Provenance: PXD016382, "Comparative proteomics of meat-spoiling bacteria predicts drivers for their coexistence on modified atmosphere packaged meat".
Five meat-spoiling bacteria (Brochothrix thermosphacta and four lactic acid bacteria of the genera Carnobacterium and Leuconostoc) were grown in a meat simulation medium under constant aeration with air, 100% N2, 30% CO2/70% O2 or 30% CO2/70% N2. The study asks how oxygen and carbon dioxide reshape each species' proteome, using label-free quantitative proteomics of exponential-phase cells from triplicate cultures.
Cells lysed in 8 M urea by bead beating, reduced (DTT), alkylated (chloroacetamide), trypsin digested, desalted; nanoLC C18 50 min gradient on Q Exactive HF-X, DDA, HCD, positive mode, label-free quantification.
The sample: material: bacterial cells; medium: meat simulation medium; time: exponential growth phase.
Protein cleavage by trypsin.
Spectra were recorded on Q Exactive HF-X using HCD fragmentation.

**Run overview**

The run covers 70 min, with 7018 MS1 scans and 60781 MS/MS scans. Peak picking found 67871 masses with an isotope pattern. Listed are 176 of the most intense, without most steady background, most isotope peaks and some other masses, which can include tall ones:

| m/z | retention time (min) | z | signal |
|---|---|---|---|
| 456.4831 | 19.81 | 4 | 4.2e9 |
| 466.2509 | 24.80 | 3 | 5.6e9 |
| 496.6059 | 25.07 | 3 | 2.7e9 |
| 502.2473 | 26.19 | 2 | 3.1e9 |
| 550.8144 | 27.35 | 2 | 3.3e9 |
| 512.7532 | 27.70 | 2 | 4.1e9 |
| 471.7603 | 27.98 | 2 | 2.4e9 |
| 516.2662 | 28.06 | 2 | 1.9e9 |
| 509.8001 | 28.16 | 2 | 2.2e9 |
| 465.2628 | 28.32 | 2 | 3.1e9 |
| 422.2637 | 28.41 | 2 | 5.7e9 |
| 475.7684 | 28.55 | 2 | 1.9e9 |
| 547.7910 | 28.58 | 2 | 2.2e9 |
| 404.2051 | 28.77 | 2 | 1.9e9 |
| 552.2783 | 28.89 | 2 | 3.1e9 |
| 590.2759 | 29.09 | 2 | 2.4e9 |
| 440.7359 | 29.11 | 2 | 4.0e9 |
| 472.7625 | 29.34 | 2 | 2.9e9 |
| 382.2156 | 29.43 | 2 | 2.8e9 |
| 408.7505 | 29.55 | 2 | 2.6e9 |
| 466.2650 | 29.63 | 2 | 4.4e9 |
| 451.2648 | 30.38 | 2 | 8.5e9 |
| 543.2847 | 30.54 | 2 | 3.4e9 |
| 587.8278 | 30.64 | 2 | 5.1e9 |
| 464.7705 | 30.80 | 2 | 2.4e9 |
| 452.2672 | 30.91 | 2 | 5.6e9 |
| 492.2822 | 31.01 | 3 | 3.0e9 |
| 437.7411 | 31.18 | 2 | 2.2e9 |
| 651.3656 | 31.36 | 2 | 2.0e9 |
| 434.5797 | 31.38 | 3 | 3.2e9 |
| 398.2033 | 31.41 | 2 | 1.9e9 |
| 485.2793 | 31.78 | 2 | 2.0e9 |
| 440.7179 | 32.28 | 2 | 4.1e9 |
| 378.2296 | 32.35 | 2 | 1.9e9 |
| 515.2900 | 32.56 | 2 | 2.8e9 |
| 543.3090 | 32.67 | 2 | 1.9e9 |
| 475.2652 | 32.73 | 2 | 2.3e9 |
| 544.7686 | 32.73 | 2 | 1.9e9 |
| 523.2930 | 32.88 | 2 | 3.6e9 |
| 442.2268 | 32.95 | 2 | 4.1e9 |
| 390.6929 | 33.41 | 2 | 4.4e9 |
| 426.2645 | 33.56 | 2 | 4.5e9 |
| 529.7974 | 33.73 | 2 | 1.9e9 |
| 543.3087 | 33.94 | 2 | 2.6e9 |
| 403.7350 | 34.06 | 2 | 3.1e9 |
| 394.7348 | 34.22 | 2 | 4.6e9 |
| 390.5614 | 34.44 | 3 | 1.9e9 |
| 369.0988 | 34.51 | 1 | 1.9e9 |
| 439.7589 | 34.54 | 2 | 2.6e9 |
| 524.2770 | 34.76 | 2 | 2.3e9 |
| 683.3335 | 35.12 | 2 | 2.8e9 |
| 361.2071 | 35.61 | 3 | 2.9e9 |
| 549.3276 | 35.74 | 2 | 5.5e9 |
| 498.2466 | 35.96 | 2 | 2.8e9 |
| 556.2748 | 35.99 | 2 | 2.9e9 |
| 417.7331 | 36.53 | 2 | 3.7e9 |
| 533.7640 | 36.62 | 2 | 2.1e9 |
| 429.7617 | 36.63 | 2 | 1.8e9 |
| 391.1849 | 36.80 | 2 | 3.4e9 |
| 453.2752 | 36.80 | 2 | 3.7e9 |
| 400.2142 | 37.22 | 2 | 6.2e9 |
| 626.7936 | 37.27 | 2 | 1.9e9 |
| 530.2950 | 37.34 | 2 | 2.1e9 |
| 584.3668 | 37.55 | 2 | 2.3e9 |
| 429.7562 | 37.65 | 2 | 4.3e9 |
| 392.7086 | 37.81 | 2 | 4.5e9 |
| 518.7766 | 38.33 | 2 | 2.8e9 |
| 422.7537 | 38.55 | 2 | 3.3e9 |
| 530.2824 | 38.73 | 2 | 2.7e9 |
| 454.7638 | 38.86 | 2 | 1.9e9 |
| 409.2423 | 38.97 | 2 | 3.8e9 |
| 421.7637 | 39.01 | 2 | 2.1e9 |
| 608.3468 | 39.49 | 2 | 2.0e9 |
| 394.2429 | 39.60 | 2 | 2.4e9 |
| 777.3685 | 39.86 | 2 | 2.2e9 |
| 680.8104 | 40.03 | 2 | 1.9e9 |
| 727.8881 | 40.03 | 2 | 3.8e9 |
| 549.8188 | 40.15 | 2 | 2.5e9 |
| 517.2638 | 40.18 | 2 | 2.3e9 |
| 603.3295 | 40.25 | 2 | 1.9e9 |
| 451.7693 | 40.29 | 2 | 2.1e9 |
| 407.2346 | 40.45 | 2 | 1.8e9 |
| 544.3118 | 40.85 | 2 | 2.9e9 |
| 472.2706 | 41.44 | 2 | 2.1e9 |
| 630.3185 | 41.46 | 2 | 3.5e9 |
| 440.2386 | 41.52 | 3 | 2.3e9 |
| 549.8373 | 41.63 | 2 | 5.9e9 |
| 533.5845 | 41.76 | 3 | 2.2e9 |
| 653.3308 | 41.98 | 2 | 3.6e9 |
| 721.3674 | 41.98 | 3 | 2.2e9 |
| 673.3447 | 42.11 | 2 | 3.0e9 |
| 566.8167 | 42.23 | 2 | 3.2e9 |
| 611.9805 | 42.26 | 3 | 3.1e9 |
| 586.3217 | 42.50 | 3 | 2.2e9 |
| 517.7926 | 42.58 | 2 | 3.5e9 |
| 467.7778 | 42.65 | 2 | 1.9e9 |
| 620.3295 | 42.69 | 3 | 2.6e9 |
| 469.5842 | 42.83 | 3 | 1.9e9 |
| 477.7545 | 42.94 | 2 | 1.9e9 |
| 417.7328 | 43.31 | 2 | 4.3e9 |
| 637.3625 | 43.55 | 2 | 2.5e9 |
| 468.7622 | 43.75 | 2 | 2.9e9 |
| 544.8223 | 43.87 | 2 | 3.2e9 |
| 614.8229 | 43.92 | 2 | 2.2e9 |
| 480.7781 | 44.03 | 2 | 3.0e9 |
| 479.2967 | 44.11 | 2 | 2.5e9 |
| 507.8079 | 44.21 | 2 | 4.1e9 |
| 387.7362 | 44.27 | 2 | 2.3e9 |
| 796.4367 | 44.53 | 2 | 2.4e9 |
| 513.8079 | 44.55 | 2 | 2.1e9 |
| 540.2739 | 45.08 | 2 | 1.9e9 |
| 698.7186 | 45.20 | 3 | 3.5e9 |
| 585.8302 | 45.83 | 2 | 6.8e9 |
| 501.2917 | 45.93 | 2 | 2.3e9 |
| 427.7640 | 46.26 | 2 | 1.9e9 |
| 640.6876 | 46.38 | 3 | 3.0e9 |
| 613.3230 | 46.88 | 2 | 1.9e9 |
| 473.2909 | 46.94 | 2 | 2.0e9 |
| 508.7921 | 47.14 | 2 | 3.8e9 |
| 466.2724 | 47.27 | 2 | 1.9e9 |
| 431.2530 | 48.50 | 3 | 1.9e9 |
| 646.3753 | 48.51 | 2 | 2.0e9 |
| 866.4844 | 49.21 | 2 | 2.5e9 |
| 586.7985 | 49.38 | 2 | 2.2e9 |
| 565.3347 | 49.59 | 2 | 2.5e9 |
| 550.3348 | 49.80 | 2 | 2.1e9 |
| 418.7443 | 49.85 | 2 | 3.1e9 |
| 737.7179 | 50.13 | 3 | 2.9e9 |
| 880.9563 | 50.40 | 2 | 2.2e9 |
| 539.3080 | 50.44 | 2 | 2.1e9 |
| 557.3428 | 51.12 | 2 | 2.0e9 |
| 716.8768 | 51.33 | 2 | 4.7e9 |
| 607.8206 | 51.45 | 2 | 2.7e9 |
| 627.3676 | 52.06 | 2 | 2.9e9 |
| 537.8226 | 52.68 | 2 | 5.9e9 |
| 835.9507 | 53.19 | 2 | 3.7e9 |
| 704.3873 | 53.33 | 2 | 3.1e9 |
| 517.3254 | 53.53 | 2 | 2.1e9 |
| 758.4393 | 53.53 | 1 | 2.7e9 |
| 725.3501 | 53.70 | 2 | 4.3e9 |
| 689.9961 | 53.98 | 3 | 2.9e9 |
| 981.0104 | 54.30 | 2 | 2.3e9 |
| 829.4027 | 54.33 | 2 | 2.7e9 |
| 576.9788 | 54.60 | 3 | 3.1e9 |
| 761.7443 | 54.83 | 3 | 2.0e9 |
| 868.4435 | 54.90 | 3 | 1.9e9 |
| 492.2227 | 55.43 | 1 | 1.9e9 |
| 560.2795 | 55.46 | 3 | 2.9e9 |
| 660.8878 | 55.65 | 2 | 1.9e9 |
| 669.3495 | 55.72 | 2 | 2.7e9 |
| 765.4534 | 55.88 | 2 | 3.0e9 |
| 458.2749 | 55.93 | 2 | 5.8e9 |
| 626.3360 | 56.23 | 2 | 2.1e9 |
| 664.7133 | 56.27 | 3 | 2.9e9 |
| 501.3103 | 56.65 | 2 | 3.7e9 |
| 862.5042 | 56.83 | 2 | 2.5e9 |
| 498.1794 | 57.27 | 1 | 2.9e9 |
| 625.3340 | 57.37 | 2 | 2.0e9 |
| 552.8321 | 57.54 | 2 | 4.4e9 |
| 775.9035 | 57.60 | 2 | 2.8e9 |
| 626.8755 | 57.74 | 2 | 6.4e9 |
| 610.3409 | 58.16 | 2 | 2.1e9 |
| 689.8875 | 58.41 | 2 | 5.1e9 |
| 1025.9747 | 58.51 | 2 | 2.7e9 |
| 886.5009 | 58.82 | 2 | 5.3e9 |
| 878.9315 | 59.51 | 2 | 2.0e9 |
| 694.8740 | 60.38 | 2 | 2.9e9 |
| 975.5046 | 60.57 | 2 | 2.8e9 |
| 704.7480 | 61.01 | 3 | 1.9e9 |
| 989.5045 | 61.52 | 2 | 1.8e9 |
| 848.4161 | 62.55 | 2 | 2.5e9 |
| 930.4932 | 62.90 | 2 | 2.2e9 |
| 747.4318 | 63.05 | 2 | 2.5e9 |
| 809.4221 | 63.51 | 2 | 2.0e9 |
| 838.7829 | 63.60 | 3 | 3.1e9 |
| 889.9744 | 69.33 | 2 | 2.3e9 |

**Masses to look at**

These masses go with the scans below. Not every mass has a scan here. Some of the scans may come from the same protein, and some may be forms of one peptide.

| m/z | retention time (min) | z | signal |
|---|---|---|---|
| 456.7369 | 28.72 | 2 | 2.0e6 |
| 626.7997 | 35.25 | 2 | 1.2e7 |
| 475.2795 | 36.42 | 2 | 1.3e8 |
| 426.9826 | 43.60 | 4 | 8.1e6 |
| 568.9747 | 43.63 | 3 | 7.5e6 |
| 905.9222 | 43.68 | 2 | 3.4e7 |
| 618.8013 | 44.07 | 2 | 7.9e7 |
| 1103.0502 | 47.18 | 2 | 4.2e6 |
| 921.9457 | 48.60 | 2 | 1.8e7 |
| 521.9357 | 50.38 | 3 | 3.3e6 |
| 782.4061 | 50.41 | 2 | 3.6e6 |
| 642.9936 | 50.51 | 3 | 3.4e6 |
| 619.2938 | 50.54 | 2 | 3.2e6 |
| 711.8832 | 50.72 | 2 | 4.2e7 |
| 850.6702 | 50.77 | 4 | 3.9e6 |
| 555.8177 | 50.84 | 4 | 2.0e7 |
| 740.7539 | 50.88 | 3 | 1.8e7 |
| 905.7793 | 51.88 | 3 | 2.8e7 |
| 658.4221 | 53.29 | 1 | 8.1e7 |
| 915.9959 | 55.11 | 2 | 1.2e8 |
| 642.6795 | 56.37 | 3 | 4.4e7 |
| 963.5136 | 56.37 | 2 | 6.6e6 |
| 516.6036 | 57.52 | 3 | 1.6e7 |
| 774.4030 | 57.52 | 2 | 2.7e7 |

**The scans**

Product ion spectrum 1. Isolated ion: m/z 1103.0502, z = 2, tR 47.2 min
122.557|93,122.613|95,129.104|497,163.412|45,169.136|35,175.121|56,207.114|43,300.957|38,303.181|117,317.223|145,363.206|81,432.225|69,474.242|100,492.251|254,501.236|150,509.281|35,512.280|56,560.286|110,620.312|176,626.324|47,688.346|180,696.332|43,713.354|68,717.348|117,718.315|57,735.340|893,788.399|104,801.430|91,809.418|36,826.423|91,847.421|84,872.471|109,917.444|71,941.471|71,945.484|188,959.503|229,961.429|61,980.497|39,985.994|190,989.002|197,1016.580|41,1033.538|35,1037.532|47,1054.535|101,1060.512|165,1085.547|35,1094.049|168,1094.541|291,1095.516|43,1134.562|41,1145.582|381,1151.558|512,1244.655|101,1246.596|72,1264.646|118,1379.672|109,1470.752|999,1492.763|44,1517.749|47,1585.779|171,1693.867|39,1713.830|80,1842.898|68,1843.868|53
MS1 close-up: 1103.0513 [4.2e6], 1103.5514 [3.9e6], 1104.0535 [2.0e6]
Suggested sequence: SFKEQDPEVWSAIQQEGAR
Certainty: 0.99
From: Serine hydroxymethyltransferase (glyA, A0AB35G0V5)
Peak labels: 175.121: y1, 303.181: y3, 432.225: y4, 560.286: y5, 688.346: y6, 801.430: y7, 872.471: y8, 959.503: y9, 1145.582: y10, 1244.655: y11, 1470.752: y13, 1585.779: y14, 1713.830: y15, 1842.898: y16, 985.994: y17(2+), 363.206: b3, 492.251: b4, 620.312: b5, 735.340: b6, 961.429: b8, 1060.512: b9, 1246.596: b10, 1517.749: b13, 474.242: b4-H2O, 718.315: b6-NH3, 207.114: a2, 1094.049: prec-H2O(2+), 1094.541: prec-NH3(2+), 501.236: int(KEQD)

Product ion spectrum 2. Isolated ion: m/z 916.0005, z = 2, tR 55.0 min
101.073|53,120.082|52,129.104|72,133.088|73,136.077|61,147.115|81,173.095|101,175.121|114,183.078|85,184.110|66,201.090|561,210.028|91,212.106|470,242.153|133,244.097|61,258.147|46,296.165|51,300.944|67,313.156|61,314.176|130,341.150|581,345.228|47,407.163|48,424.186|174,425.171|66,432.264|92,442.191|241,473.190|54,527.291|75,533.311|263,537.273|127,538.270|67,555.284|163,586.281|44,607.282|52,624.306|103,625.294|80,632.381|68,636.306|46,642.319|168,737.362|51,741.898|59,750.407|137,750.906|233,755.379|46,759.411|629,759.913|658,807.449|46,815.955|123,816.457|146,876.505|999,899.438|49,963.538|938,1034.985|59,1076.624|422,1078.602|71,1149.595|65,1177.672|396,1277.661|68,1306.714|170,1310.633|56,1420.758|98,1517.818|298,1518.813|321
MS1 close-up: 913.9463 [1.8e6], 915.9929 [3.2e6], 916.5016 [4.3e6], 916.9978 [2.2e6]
Suggested sequence: EALPNETLSPFVTSGIR
Certainty: 0.90
From: Serine hydroxymethyltransferase (glyA, A0AB35G0V5)
Peak labels: 175.121: y1, 345.228: y3, 432.264: y4, 533.311: y5, 632.381: y6, 876.505: y8, 963.538: y9, 1076.624: y10, 1177.672: y11, 1306.714: y12, 1420.758: y13, 1517.818: y14, 759.411: y14(2+), 815.955: y15(2+), 201.090: b2, 314.176: b3, 750.407: y14-H2O(2+), 183.078: b2-H2O, 296.165: b3-H2O, 636.306: b6-H2O, 737.362: b7-H2O, 173.095: a2, 184.110: int(PN-CO), 212.106: int(PN), 244.097: int(NE), 258.147: int(SGI), 341.150: int(PNE), 555.284: int(PNETL), 642.319: int(PNETLS), 120.082: F immonium, 750.906: y14-H2O(2+)+i, 759.913: y14(2+)+i, 816.457: y15(2+)+i, 1518.813: y14+i

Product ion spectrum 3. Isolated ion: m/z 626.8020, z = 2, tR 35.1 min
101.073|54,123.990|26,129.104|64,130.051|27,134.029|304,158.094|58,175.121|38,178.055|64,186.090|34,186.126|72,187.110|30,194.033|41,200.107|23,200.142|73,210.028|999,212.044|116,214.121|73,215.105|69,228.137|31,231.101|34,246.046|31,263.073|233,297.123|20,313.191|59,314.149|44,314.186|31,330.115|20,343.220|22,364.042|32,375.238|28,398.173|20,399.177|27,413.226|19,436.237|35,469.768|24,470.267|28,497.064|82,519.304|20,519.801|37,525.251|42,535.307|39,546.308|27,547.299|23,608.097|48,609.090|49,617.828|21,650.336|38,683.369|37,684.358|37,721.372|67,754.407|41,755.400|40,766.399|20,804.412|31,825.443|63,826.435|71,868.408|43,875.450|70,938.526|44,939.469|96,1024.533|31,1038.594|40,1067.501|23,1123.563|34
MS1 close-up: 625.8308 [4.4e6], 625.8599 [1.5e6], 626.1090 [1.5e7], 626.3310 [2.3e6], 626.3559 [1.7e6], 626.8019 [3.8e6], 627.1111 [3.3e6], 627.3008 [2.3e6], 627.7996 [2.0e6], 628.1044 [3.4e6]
Suggested sequence: NAQAM[+15.9949]ADVFNR
Certainty: 0.90
From: Serine hydroxymethyltransferase (glyA, A0AB35G0V5)
Peak labels: 175.121: y1, 436.237: y3, 535.307: y4, 650.336: y5, 721.372: y6, 868.408: y7, 1067.501: y9, 186.090: b2, 314.149: b3, 804.412: y7-CH4SO, 875.450: y8-CH4SO, 525.251: y9-H2O(2+), 297.123: b3-NH3, 158.094: a2, 101.073: Q immonium

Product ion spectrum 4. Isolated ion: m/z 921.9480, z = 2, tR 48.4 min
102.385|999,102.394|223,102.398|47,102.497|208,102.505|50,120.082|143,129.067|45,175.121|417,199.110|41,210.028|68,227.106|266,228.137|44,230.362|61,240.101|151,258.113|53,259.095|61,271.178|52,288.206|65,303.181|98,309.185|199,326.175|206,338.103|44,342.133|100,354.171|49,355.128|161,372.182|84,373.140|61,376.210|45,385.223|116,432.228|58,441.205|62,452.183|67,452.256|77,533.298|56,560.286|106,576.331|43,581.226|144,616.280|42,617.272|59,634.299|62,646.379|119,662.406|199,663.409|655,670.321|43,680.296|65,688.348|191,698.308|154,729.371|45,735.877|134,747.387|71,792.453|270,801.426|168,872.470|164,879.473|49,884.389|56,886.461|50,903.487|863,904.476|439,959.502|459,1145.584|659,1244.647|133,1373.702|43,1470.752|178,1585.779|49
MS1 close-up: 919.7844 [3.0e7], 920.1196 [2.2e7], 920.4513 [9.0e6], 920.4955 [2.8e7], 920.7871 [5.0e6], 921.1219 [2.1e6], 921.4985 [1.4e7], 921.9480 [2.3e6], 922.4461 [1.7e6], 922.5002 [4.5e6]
Against scan 1, the neutral mass is about 362.20 Da lighter. Recurring here: that scan's y6, y7, y8, y9, y10, y11, y13 and y14. Moved by the same mass: scan 1's b5 to 258.113 (b2 here), b6 to 373.140 (b3 here), b9 to 698.308 (b6 here), b10 to 884.389 (b7 here).
Suggested sequence: EQDPEVWSAIQQEGAR
Certainty: 0.99
From: Serine hydroxymethyltransferase (glyA, A0AB35G0V5)
Peak labels: 175.121: y1, 303.181: y3, 432.228: y4, 560.286: y5, 688.348: y6, 801.426: y7, 872.470: y8, 959.502: y9, 1145.584: y10, 1244.647: y11, 1373.702: y12, 1470.752: y13, 735.877: y13(2+), 1585.779: y14, 258.113: b2, 373.140: b3, 698.308: b6, 884.389: b7, 240.101: b2-H2O, 355.128: b3-H2O, 452.183: b4-H2O, 581.226: b5-H2O, 680.296: b6-H2O, 326.175: int(PEV), 342.133: int(DPE), 441.205: int(DPEV)

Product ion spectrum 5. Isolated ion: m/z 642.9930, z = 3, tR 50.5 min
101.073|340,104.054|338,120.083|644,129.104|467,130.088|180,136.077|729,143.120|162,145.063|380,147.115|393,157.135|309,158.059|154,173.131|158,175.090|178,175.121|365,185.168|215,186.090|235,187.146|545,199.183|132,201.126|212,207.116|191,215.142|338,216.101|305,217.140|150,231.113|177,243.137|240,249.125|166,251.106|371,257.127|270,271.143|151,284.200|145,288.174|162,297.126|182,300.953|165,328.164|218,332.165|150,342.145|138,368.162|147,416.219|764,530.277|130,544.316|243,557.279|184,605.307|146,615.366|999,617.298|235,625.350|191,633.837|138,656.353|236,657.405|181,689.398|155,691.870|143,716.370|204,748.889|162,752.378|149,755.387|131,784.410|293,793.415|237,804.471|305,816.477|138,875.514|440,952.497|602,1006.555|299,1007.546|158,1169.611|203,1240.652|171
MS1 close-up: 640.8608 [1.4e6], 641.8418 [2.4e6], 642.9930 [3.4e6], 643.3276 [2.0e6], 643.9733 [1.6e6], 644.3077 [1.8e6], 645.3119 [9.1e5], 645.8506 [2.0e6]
Suggested sequence: SGSQANAAAYMAFLKPGDK
Certainty: 0.99
From: Serine hydroxymethyltransferase (glyA, A0AB35G0V5)
Peak labels: 147.115: y1, 416.219: y4, 544.316: y5, 657.405: y6, 804.471: y7, 875.514: y8, 1006.555: y9, 1169.611: y10, 1240.652: y11, 656.353: y12(2+), 691.870: y13(2+), 748.889: y14(2+), 784.410: y15(2+), 145.063: b2, 129.104: y1-H2O, 130.088: y1-NH3, 342.145: b4-H2O, 257.127: int(ANA), 328.164: int(ANAA), 101.073: Q immonium, 104.054: M immonium, 120.083: F immonium, 136.077: Y immonium

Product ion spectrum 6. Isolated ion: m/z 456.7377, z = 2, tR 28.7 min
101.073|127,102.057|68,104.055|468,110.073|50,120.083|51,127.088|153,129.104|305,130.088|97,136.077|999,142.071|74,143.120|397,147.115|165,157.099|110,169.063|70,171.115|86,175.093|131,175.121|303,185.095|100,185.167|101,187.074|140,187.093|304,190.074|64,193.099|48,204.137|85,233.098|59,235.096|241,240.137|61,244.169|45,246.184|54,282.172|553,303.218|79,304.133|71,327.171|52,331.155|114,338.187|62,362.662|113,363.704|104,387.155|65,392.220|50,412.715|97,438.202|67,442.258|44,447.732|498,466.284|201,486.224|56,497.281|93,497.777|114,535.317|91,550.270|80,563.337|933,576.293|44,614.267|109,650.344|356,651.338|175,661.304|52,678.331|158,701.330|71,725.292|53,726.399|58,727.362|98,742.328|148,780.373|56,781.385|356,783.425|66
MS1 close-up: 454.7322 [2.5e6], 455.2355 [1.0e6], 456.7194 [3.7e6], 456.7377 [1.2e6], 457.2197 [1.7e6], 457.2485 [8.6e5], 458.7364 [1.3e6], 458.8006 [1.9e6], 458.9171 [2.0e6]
Suggested sequence: EGYPYKR
Certainty: 0.99
From: Serine hydroxymethyltransferase (glyA, A0AB35G0V5)
Peak labels: 175.121: y1, 303.218: y2, 466.284: y3, 563.337: y4, 282.172: y4(2+), 726.399: y5, 363.704: y5(2+), 783.425: y6, 392.220: y6(2+), 187.074: b2, 169.063: b2-H2O, 102.057: a1, 447.732: prec-H2O(2+), 136.077: Y immonium

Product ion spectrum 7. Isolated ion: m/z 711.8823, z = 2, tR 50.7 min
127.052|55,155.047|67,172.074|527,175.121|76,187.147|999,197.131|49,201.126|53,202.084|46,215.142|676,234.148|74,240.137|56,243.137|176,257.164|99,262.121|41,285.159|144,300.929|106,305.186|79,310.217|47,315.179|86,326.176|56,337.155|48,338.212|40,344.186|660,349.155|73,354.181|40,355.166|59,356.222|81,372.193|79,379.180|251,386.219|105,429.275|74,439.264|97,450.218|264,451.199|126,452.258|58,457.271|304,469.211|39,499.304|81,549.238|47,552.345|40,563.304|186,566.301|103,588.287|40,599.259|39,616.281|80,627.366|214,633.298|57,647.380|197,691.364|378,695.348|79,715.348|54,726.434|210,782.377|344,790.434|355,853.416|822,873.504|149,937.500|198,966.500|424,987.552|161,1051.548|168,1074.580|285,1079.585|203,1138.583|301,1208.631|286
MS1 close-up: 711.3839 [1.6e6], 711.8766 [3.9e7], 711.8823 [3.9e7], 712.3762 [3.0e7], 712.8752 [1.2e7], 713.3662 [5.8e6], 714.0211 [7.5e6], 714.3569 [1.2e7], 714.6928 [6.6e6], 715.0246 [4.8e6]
Suggested sequence: TIELIASENFASK
Certainty: 0.90
From: Serine hydroxymethyltransferase (glyA, A0AB35G0V5)
Peak labels: 234.148: y2, 305.186: y3, 452.258: y4, 566.301: y5, 695.348: y6, 782.377: y7, 853.416: y8, 966.500: y9, 1079.585: y10, 1208.631: y11, 215.142: b2, 344.186: b3, 457.271: b4, 197.131: b2-H2O, 326.176: b3-H2O, 439.264: b4-H2O, 552.345: b5-H2O, 187.147: a2, 429.275: a4, 243.137: int(IE), 262.121: int(NF), 338.212: int(IEL-H2O), 356.222: int(IEL)
Another precursor seems to contribute: GNISNFVQLAGM[+15.9949]R (2+), giving 172.074: b2, 175.121: y1, 285.159: b3, 372.193: b4, 379.180: y3, 450.218: y4, 563.304: y5, 691.364: y6, 790.434: y7, 937.500: y8, 1051.548: y9, 1138.583: y10

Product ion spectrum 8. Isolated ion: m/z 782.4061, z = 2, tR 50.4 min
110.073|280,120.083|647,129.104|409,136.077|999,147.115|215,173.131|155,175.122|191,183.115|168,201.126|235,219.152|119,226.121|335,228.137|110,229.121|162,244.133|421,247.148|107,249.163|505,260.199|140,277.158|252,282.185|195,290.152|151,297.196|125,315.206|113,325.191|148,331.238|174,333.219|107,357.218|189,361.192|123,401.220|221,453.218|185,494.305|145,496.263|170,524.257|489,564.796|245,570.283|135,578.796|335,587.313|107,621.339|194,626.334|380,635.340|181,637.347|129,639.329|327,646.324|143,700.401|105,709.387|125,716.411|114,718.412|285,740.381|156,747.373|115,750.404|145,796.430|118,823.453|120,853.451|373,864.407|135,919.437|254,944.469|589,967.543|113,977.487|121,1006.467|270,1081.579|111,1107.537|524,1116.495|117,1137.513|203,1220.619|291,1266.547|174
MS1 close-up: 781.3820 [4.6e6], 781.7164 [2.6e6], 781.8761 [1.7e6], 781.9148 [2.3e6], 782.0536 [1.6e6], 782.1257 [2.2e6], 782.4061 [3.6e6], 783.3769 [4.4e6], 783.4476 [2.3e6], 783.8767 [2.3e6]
Suggested sequence: VGSVLYGFNPGAPER with an M+1 precursor
Certainty: 0.90
From: Alanine racemase (alr, A0AB35FXI2)
Peak labels: 175.122: y1, 401.220: y3, 626.334: y6, 740.381: y7, 944.469: y9, 1107.537: y10, 1220.619: y11, 244.133: b3, 823.453: b8, 226.121: b3-H2O, 325.191: b4-H2O, 129.104: a2, 357.218: int(GSVL), 120.083: F immonium, 136.077: Y immonium
Another precursor seems to contribute: KDTEILAM[+15.9949]THLFE (2+), giving 587.313: b5, 646.324: y5, 700.401: b6, 864.407: y7, 977.487: y8

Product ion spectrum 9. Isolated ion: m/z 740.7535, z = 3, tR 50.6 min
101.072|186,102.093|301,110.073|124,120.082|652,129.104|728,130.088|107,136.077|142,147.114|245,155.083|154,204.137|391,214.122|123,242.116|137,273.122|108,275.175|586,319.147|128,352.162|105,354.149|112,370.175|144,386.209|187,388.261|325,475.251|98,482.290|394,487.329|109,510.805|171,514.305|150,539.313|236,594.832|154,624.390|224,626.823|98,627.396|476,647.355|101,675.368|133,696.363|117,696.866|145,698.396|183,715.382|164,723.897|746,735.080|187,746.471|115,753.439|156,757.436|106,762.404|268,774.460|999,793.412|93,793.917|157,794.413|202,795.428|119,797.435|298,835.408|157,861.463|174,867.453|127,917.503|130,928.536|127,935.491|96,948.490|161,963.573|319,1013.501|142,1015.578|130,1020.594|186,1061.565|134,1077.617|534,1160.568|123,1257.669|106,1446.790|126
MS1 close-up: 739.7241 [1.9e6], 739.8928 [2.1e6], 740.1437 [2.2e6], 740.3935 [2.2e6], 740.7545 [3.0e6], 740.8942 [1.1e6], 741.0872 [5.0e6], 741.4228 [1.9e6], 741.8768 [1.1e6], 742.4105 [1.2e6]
Suggested sequence: KLNSAIFPGSQGGPLEHVIAGK
Certainty: 0.99
From: Serine hydroxymethyltransferase (glyA, A0AB35G0V5)
Peak labels: 147.114: y1, 204.137: y2, 275.175: y3, 388.261: y4, 487.329: y5, 624.390: y6, 753.439: y7, 963.573: y9, 482.290: y9(2+), 1020.594: y10, 510.805: y10(2+), 1077.617: y11, 539.313: y11(2+), 675.368: y14(2+), 1446.790: y15, 723.897: y15(2+), 797.435: y16(2+), 514.305: b5, 627.396: b6, 774.460: b7, 928.536: b9, 1015.578: b10, 1257.669: b13, 867.453: b17(2+), 129.104: y1-H2O, 130.088: y1-NH3, 594.832: y12-NH3(2+), 715.382: y15-NH3(2+), 757.436: b7-NH3, 735.080: prec-NH3(3+), 155.083: int(PG), 242.116: int(PGS), 273.122: int(NSA), 370.175: int(PGSQ), 386.209: int(LNSA), 101.072: Q immonium, 110.073: H immonium, 120.082: F immonium

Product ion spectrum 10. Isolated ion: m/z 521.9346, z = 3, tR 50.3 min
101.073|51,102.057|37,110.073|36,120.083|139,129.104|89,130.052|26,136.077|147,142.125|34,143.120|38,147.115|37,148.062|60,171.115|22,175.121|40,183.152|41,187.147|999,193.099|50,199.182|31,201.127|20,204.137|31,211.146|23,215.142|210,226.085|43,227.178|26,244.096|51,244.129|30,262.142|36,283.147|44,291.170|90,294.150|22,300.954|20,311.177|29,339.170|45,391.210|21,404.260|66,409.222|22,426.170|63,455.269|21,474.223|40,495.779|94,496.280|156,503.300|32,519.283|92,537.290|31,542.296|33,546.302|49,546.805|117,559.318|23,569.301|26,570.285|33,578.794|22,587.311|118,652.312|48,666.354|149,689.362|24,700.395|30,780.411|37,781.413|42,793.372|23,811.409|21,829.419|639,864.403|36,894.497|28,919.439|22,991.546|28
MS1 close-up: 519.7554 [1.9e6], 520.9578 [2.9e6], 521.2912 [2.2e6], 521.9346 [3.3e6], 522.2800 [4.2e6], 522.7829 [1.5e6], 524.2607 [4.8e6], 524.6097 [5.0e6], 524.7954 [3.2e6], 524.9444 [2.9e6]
Suggested sequence: KDTEILAM[+15.9949]THLFE
Certainty: 0.90
From: Serine hydroxymethyltransferase (glyA, A0AB35G0V5)
Peak labels: 148.062: y1, 793.372: y6, 864.403: y7, 244.129: b2, 474.223: b4, 587.311: b5, 700.395: b6, 578.794: b10(2+), 130.052: y1-H2O, 569.301: b5-H2O, 570.285: b5-NH3, 559.318: a5, 102.057: E immonium, 110.073: H immonium, 120.083: F immonium

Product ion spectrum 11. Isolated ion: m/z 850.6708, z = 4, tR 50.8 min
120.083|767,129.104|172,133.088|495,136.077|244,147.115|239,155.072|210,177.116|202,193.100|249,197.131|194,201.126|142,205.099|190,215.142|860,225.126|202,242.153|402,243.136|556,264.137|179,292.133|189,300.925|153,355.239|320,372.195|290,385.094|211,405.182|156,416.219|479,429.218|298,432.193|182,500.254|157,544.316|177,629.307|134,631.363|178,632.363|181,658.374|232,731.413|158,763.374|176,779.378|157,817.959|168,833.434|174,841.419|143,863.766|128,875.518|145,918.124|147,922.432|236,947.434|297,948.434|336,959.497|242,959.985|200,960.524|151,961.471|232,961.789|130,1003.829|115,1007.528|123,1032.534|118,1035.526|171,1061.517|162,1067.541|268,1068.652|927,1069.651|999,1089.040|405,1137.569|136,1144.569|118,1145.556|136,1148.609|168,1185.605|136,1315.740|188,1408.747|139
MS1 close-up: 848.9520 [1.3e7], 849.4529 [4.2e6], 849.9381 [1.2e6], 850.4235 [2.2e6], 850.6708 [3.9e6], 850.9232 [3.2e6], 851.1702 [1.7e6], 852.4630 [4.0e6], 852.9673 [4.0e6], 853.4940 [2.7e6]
Suggested sequence: ELFGAEYANVQPHSGSQANAAAYM[+15.9949]AFLKPGDK with an M+1 precursor
Certainty: 0.85
Lower-ranked matches: another sequence or form 0.15
From: Serine hydroxymethyltransferase (glyA, A0AB35G0V5)
Peak labels: 147.115: y1, 416.219: y4, 544.316: y5, 1185.605: y10, 1089.040: y21(2+), 863.766: y25(3+), 918.124: y26(3+), 1003.829: y29(3+), 243.136: b2, 129.104: y1-H2O, 225.126: b2-H2O, 372.195: b3-H2O, 429.218: b4-H2O, 500.254: b5-H2O, 763.374: b14-H2O(2+), 215.142: a2, 405.182: int(FGAE), 120.083: F immonium, 136.077: Y immonium

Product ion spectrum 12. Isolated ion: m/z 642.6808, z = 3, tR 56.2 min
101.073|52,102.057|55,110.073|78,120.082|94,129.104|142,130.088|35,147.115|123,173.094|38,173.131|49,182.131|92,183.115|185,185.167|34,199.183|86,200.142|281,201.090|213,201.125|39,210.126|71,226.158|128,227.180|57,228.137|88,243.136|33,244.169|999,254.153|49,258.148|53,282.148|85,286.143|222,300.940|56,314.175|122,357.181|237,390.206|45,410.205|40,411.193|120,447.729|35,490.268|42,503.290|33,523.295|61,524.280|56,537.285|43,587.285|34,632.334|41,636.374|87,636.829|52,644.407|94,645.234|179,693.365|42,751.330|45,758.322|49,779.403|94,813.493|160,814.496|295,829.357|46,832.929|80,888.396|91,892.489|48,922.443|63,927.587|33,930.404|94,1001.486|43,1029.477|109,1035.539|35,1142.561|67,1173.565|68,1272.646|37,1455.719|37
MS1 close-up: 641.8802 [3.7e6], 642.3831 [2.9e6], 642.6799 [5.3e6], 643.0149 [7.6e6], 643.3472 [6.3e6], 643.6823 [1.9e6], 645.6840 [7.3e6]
Suggested sequence: QVAELIVTAIHNYDDPK
Certainty: 0.99
From: Serine hydroxymethyltransferase (glyA, A0AB35G0V5)
Peak labels: 147.115: y1, 244.169: y2, 751.330: y6, 888.396: y7, 1001.486: y8, 1173.565: y10, 587.285: y10(2+), 1272.646: y11, 636.829: y11(2+), 693.365: y12(2+), 228.137: b2, 129.104: y1-H2O, 130.088: y1-NH3, 226.158: y2-H2O, 210.126: b2-H2O, 282.148: b3-NH3, 410.205: b4-H2O, 411.193: b4-NH3, 523.295: b5-H2O, 524.280: b5-NH3, 636.374: b6-H2O, 832.929: b15-H2O(2+), 101.073: a1, 200.142: a2, 173.094: int(TA), 173.131: int(VT-CO), 183.115: int(VT-H2O), 199.183: int(LI-CO), 201.090: int(AE), 201.125: int(VT), 227.180: int(LI), 243.136: int(EL), 314.175: int(AEL), 102.057: E immonium, 110.073: H immonium
Another precursor seems to contribute: DGLAIPLITQNK (2+), giving 286.143: b3, 357.181: b4, 490.268: y4, 813.493: y7

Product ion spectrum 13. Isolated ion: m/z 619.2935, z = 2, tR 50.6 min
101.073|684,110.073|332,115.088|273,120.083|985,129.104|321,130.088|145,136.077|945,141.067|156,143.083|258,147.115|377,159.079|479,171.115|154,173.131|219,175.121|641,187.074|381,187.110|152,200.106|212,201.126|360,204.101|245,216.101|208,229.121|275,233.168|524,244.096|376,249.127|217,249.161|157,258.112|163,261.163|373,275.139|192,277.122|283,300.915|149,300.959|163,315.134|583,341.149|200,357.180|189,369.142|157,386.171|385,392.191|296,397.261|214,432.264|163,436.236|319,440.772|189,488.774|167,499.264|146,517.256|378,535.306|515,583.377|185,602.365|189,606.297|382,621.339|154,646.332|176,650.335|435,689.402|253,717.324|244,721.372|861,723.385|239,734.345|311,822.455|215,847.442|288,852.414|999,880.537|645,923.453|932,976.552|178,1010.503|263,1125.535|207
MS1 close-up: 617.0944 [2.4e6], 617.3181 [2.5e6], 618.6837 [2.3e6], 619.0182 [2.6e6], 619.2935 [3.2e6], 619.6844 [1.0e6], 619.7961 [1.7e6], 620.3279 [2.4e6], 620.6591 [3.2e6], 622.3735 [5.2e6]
Relative to scan 3, this peptide measures about 15.02 Da lighter. Shared peaks include that scan's y1, y3, y4, y5 and y6.
Suggested sequence: N[+0.9840]AQAMADVFNR
Certainty: 0.98
From: Serine hydroxymethyltransferase (glyA, A0AB35G0V5)
Peak labels: 175.121: y1, 436.236: y3, 535.306: y4, 650.335: y5, 721.372: y6, 852.414: y7, 923.453: y8, 187.074: b2, 315.134: b3, 386.171: b4, 517.256: y9-H2O(2+), 369.142: b4-NH3, 159.079: a2, 101.073: Q immonium, 120.083: F immonium

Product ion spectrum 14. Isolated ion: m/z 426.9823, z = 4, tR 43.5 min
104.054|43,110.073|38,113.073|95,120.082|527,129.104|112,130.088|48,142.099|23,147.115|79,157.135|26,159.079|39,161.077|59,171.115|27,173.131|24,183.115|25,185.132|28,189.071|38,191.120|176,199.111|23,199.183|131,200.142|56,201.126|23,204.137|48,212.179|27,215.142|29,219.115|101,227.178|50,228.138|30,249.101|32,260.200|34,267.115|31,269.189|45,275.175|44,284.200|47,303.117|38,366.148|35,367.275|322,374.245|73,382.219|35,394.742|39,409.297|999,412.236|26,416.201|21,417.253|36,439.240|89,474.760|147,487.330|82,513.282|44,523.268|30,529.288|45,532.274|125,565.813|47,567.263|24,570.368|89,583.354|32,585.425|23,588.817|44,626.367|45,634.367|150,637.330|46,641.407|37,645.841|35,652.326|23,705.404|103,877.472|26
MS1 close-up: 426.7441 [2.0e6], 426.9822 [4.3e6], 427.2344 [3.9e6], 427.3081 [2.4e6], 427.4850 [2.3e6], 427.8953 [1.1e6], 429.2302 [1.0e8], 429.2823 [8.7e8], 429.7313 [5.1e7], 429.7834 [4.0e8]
Suggested sequence: ILGMNLDAGGHLTHGAK
Certainty: 0.99
From: Serine hydroxymethyltransferase (glyA, A0AB35G0V5)
Peak labels: 147.115: y1, 275.175: y3, 412.236: y4, 513.282: y5, 626.367: y6, 382.219: y7(2+), 877.472: y9, 439.240: y9(2+), 474.760: y10(2+), 532.274: y11(2+), 588.817: y12(2+), 645.841: y13(2+), 227.178: b2, 284.200: b3, 529.288: b5, 129.104: y1-H2O, 130.088: y1-NH3, 200.142: y2-H2O, 201.126: y2-NH3, 523.268: y11-H2O(2+), 637.330: y13-NH3(2+), 199.183: a2, 303.117: int(GMN), 416.201: int(LGMN), 104.054: M immonium, 110.073: H immonium
Another precursor seems to contribute: FAM[+15.9949]IGLGK (2+), giving 204.137: y2, 219.115: b2, 374.245: y4, 487.330: y5, 634.367: y6, 705.404: y7

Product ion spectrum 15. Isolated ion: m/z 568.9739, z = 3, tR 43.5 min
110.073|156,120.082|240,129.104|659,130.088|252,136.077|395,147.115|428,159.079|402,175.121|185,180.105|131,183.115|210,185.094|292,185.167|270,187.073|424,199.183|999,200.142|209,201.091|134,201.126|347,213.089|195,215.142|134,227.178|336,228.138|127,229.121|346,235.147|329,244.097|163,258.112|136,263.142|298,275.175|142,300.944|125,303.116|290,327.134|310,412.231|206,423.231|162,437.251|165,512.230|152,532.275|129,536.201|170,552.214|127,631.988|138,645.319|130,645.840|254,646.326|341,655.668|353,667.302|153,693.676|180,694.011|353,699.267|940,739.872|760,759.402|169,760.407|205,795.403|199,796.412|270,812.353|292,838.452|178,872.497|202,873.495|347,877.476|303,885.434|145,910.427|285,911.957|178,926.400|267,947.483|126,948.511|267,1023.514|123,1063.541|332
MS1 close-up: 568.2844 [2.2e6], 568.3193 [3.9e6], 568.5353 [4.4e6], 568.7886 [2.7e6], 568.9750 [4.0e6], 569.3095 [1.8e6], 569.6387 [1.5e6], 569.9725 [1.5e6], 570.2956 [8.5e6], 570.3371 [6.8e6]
Same neutral mass as scan 14, in a different charge state and at about the same time. The peaks in common include that scan's b2, y1, y3, y4, y9, y11(2+) and y13(2+).
Suggested sequence: ILGMNLDAGGHLTHGAK
Certainty: 0.99
From: Serine hydroxymethyltransferase (glyA, A0AB35G0V5)
Peak labels: 147.115: y1, 275.175: y3, 412.231: y4, 877.476: y9, 948.511: y10, 1063.541: y11, 532.275: y11(2+), 645.840: y13(2+), 739.872: y15(2+), 796.412: y16(2+), 227.178: b2, 129.104: y1-H2O, 130.088: y1-NH3, 200.142: y2-H2O, 201.126: y2-NH3, 199.183: a2, 244.097: int(DAG), 303.116: int(GMN), 110.073: H immonium

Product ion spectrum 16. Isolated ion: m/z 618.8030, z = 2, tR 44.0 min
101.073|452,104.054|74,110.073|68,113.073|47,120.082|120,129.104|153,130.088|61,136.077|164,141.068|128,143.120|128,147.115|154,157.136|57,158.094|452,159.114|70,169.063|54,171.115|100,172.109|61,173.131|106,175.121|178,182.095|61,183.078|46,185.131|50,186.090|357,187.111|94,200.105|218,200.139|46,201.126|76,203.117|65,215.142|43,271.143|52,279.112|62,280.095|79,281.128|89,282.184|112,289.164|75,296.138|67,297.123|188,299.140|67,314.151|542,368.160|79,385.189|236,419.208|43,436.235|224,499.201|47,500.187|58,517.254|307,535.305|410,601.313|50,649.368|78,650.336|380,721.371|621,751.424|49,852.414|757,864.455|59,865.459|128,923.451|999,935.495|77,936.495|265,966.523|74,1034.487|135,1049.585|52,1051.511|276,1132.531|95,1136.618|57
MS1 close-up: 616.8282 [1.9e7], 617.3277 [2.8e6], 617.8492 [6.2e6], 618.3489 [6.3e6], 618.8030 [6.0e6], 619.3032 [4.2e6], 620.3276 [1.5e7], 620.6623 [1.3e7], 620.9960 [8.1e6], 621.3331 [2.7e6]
Against scan 13, this peptide measures about 0.98 Da lighter. Shared peaks include scan 13's y1, y3, y4, y5, y6, y7 and y8. Moved by the same mass: that scan's b2 to 186.090, b3 to 314.151, b4 to 385.189.
Suggested sequence: NAQAMADVFNR
Certainty: 0.99
From: Serine hydroxymethyltransferase (glyA, A0AB35G0V5)
Peak labels: 175.121: y1, 289.164: y2, 436.235: y3, 535.305: y4, 650.336: y5, 721.371: y6, 852.414: y7, 923.451: y8, 1051.511: y9, 186.090: b2, 314.151: b3, 385.189: b4, 419.208: y3-NH3, 1034.487: y9-NH3, 517.254: y9-H2O(2+), 169.063: b2-NH3, 296.138: b3-H2O, 297.123: b3-NH3, 368.160: b4-NH3, 499.201: b5-NH3, 158.094: a2, 172.109: int(AQ-CO), 200.105: int(AQ), 271.143: int(AQA), 101.073: Q immonium, 104.054: M immonium, 120.082: F immonium

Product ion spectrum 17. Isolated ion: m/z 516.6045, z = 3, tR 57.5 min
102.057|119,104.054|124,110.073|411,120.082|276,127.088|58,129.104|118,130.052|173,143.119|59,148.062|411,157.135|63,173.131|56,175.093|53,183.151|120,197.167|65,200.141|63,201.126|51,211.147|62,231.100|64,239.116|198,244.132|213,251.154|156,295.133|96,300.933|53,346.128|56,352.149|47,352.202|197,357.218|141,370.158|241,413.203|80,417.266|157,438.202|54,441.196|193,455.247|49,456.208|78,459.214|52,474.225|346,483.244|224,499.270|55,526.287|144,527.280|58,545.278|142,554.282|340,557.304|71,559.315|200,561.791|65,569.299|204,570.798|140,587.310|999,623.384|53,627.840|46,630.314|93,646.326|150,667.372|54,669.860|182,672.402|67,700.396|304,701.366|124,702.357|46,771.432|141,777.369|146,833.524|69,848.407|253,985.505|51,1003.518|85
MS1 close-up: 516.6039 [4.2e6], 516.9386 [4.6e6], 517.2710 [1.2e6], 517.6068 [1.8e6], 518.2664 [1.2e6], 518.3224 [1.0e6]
Relative to scan 10, this peptide measures about 15.99 Da lighter. Recurring here: scan 10's b2, b4, b5, b6 and y1. Shifted by that mass, divided by the ion's charge: that scan's b10(2+) to 570.798, y6 to 777.369, y7 to 848.407.
Suggested sequence: KDTEILAMTHLFE
Certainty: 0.99
From: Serine hydroxymethyltransferase (glyA, A0AB35G0V5)
Peak labels: 148.062: y1, 295.133: y2, 545.278: y4, 646.326: y5, 777.369: y6, 848.407: y7, 244.132: b2, 474.225: b4, 587.310: b5, 700.396: b6, 771.432: b7, 1003.518: b9, 570.798: b10(2+), 130.052: y1-H2O, 569.299: b5-H2O, 561.791: b10-H2O(2+), 559.315: a5, 672.402: a6, 231.100: int(TE), 239.116: int(TH), 251.154: int(HL), 346.128: int(DTE), 352.149: int(MTH-H2O), 352.202: int(THL), 370.158: int(MTH), 441.196: int(AMTH), 459.214: int(DTEI), 483.244: int(MTHL), 499.270: int(THLF), 102.057: E immonium, 104.054: M immonium, 110.073: H immonium, 120.082: F immonium

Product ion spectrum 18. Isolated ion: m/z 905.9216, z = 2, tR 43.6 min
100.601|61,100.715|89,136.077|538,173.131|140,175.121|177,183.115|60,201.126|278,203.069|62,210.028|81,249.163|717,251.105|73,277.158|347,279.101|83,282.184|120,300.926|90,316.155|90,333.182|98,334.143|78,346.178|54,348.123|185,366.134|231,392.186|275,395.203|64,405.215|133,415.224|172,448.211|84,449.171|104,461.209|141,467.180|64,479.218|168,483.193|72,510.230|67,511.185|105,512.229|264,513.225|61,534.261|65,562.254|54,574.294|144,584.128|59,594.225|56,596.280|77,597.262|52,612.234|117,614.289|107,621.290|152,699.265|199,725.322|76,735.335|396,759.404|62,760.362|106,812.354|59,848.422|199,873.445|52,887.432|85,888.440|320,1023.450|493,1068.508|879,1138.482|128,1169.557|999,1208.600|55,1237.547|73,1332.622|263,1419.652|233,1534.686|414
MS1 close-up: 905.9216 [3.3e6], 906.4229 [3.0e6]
Suggested sequence: IYDSYTYGLNSETER
Certainty: 0.99
From: Serine hydroxymethyltransferase (glyA, A0AB35G0V5)
Peak labels: 175.121: y1, 405.215: y3, 534.261: y4, 621.290: y5, 735.335: y6, 848.422: y7, 1068.508: y9, 1169.557: y10, 1332.622: y11, 1419.652: y12, 1534.686: y13, 277.158: b2, 392.186: b3, 479.218: b4, 887.432: y8-H2O, 461.209: b4-H2O, 725.322: b6-H2O, 249.163: a2, 203.069: int(DS), 251.105: int(SY), 279.101: int(YD), 348.123: int(YDS-H2O), 366.134: int(YDS), 467.180: int(DSYT), 136.077: Y immonium

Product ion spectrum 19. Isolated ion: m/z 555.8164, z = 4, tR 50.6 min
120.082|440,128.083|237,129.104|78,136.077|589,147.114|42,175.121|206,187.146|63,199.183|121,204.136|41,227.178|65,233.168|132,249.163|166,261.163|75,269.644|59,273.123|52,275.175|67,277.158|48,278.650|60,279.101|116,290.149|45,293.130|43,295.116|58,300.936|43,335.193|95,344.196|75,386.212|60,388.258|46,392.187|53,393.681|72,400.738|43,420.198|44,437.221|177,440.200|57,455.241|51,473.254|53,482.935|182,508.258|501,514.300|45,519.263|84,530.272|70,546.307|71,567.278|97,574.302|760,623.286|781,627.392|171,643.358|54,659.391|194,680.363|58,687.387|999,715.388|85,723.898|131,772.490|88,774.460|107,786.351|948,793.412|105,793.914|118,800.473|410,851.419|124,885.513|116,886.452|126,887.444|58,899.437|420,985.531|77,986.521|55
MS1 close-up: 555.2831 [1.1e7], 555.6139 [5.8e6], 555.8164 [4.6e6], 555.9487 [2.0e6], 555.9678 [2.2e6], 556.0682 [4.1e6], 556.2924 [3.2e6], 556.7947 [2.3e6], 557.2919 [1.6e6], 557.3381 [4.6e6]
The same neutral mass as scan 9, in a different charge state and at about the same time. Recurring here: that scan's b5, b6, b7, y1, y2, y3, y4 and y15(2+).
Suggested sequence: KLNSAIFPGSQGGPLEHVIAGK
Certainty: 0.90
From: Serine hydroxymethyltransferase (glyA, A0AB35G0V5)
Peak labels: 147.114: y1, 204.136: y2, 275.175: y3, 388.258: y4, 723.898: y15(2+), 482.935: y15(3+), 514.300: b5, 627.392: b6, 774.460: b7, 129.104: y1-H2O, 715.388: y15-NH3(2+), 120.082: F immonium

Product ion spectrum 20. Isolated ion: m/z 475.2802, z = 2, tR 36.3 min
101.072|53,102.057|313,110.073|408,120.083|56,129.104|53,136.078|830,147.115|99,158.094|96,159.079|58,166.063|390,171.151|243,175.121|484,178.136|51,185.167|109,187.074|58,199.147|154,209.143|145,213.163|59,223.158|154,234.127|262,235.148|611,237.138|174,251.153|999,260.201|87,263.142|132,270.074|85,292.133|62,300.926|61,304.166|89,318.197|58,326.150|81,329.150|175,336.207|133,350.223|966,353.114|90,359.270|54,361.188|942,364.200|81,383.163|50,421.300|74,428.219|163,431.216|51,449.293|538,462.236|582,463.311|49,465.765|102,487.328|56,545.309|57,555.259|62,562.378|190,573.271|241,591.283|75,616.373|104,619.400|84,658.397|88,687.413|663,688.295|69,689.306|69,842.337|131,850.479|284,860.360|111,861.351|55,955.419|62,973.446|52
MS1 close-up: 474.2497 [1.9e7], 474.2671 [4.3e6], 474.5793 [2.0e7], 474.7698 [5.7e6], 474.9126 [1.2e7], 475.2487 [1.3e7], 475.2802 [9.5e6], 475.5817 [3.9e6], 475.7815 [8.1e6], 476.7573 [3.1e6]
Suggested sequence: VYAEQVIK
Certainty: 0.90
From: Serine hydroxymethyltransferase (glyA, A0AB35G0V5)
Peak labels: 147.115: y1, 260.201: y2, 359.270: y3, 487.328: y4, 616.373: y5, 687.413: y6, 850.479: y7, 263.142: b2, 591.283: b5, 129.104: y1-H2O, 573.271: b5-H2O, 235.148: a2, 329.150: int(AEQ), 428.219: int(AEQV), 101.072: Q immonium, 102.057: E immonium, 136.078: Y immonium

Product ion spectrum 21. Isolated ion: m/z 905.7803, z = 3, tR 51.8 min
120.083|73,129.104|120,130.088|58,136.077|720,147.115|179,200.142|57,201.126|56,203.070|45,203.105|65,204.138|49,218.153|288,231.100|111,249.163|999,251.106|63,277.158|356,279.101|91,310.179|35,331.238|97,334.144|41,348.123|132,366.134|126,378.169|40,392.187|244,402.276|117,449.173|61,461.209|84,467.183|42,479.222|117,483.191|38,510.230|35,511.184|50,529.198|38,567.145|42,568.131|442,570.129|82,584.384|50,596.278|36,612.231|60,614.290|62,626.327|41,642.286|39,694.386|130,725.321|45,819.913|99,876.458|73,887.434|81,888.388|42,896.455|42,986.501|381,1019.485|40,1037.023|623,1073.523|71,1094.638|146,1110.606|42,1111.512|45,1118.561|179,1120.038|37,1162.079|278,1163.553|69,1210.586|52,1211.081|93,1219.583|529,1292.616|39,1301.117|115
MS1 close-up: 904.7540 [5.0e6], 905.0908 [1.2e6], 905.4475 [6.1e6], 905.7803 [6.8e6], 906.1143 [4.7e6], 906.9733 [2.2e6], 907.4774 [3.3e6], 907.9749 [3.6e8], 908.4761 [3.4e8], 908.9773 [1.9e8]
Suggested sequence: IYDSYTYGLNSETERLDYEAIAK with an M+1 precursor
Certainty: 0.99
From: Serine hydroxymethyltransferase (glyA, A0AB35G0V5)
Peak labels: 147.115: y1, 218.153: y2, 331.238: y3, 402.276: y4, 694.386: y6, 819.913: y14(2+), 876.458: y15(2+), 986.501: y17(2+), 1037.023: y18(2+), 1118.561: y19(2+), 1162.079: y20(2+), 1219.583: y21(2+), 1301.117: y22(2+), 277.158: b2, 392.187: b3, 479.222: b4, 642.286: b5, 129.104: y1-H2O, 130.088: y1-NH3, 200.142: y2-H2O, 201.126: y2-NH3, 896.455: y16-NH3(2+), 1210.586: y21-H2O(2+), 1211.081: y21-NH3(2+), 1292.616: y22-NH3(2+), 461.209: b4-H2O, 725.321: b6-H2O, 888.388: b7-H2O, 249.163: a2, 614.290: a5, 203.070: int(DS), 203.105: int(ET-CO), 231.100: int(ET), 251.106: int(SY), 279.101: int(YD), 348.123: int(YDS-H2O), 366.134: int(YDS), 467.183: int(DSYT), 529.198: int(YDSY), 136.077: Y immonium

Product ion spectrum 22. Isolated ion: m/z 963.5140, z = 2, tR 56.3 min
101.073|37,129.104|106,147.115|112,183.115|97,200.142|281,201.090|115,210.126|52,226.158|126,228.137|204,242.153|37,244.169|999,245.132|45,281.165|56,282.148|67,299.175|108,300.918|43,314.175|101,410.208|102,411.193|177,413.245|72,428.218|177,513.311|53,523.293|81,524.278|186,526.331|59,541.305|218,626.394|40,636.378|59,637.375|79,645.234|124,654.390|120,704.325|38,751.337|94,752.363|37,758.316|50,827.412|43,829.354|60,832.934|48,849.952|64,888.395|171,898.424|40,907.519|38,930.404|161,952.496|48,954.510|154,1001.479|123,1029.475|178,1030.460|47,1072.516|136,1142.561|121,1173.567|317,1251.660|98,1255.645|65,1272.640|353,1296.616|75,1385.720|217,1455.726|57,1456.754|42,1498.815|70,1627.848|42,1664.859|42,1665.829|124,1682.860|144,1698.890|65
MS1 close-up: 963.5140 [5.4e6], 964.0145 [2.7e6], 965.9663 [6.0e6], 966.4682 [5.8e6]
Same neutral mass as scan 12, at another charge and at about the same time. Recurring here: that scan's b2, y1, y2, y6, y7, y8, y10 and y11.
Suggested sequence: QVAELIVTAIHNYDDPK
Certainty: 0.99
From: Serine hydroxymethyltransferase (glyA, A0AB35G0V5)
Peak labels: 147.115: y1, 244.169: y2, 751.337: y6, 888.395: y7, 1001.479: y8, 1072.516: y9, 1173.567: y10, 1272.640: y11, 1385.720: y12, 1498.815: y13, 1627.848: y14, 1698.890: y15, 849.952: y15(2+), 228.137: b2, 299.175: b3, 428.218: b4, 541.305: b5, 654.390: b6, 1682.860: b15, 129.104: y1-H2O, 226.158: y2-H2O, 210.126: b2-H2O, 281.165: b3-H2O, 282.148: b3-NH3, 410.208: b4-H2O, 411.193: b4-NH3, 523.293: b5-H2O, 524.278: b5-NH3, 636.378: b6-H2O, 1664.859: b15-H2O, 1665.829: b15-NH3, 832.934: b15-H2O(2+), 101.073: a1, 200.142: a2, 513.311: a5, 626.394: a6, 954.510: prec-H2O(2+), 201.090: int(AE), 314.175: int(AEL), 413.245: int(VAEL)

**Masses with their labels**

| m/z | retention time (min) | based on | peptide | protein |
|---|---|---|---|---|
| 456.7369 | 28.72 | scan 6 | EGYPYKR | glyA |
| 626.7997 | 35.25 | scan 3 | NAQAM[+15.9949]ADVFNR | glyA |
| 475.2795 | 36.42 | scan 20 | VYAEQVIK | glyA |
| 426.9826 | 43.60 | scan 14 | ILGMNLDAGGHLTHGAK | glyA |
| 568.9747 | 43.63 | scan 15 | ILGMNLDAGGHLTHGAK | glyA |
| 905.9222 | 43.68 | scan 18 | IYDSYTYGLNSETER | glyA |
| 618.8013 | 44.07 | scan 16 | NAQAMADVFNR | glyA |
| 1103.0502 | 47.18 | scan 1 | SFKEQDPEVWSAIQQEGAR | glyA |
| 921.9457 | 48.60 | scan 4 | EQDPEVWSAIQQEGAR | glyA |
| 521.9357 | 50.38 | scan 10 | KDTEILAM[+15.9949]THLFE | glyA |
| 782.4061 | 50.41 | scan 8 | VGSVLYGFNPGAPER with an M+1 precursor | alr |
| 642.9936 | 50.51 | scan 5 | SGSQANAAAYMAFLKPGDK | glyA |
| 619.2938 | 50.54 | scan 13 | N[+0.9840]AQAMADVFNR | glyA |
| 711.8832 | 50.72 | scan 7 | TIELIASENFASK | glyA |
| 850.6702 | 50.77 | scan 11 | ELFGAEYANVQPHSGSQANAAAYM[+15.9949]AFLKPGDK with an M+1 precursor | glyA |
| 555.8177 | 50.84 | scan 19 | KLNSAIFPGSQGGPLEHVIAGK | glyA |
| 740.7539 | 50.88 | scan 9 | KLNSAIFPGSQGGPLEHVIAGK | glyA |
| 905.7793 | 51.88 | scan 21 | IYDSYTYGLNSETERLDYEAIAK with an M+1 precursor | glyA |
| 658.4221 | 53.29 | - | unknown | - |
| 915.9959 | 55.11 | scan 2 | EALPNETLSPFVTSGIR | glyA |
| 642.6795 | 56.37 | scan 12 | QVAELIVTAIHNYDDPK | glyA |
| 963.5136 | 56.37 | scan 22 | QVAELIVTAIHNYDDPK | glyA |
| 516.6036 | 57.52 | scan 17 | KDTEILAMTHLFE | glyA |
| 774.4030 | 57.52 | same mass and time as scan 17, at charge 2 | KDTEILAMTHLFE | glyA |

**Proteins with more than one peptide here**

- Scans 1, 2, 3, 4, 5, 6, 7, 9, 10, 11, 12, 13, 14, 15, 16, 17, 18, 19, 20, 21 and 22: 15 peptides of Serine hydroxymethyltransferase (glyA, A0AB35G0V5). These scans cover residues 2-20, 24-36, 52-58, 79-127, 134-156, 244-265, 279-297, 341-357, 375-391 and 398-410 of its 410 residues.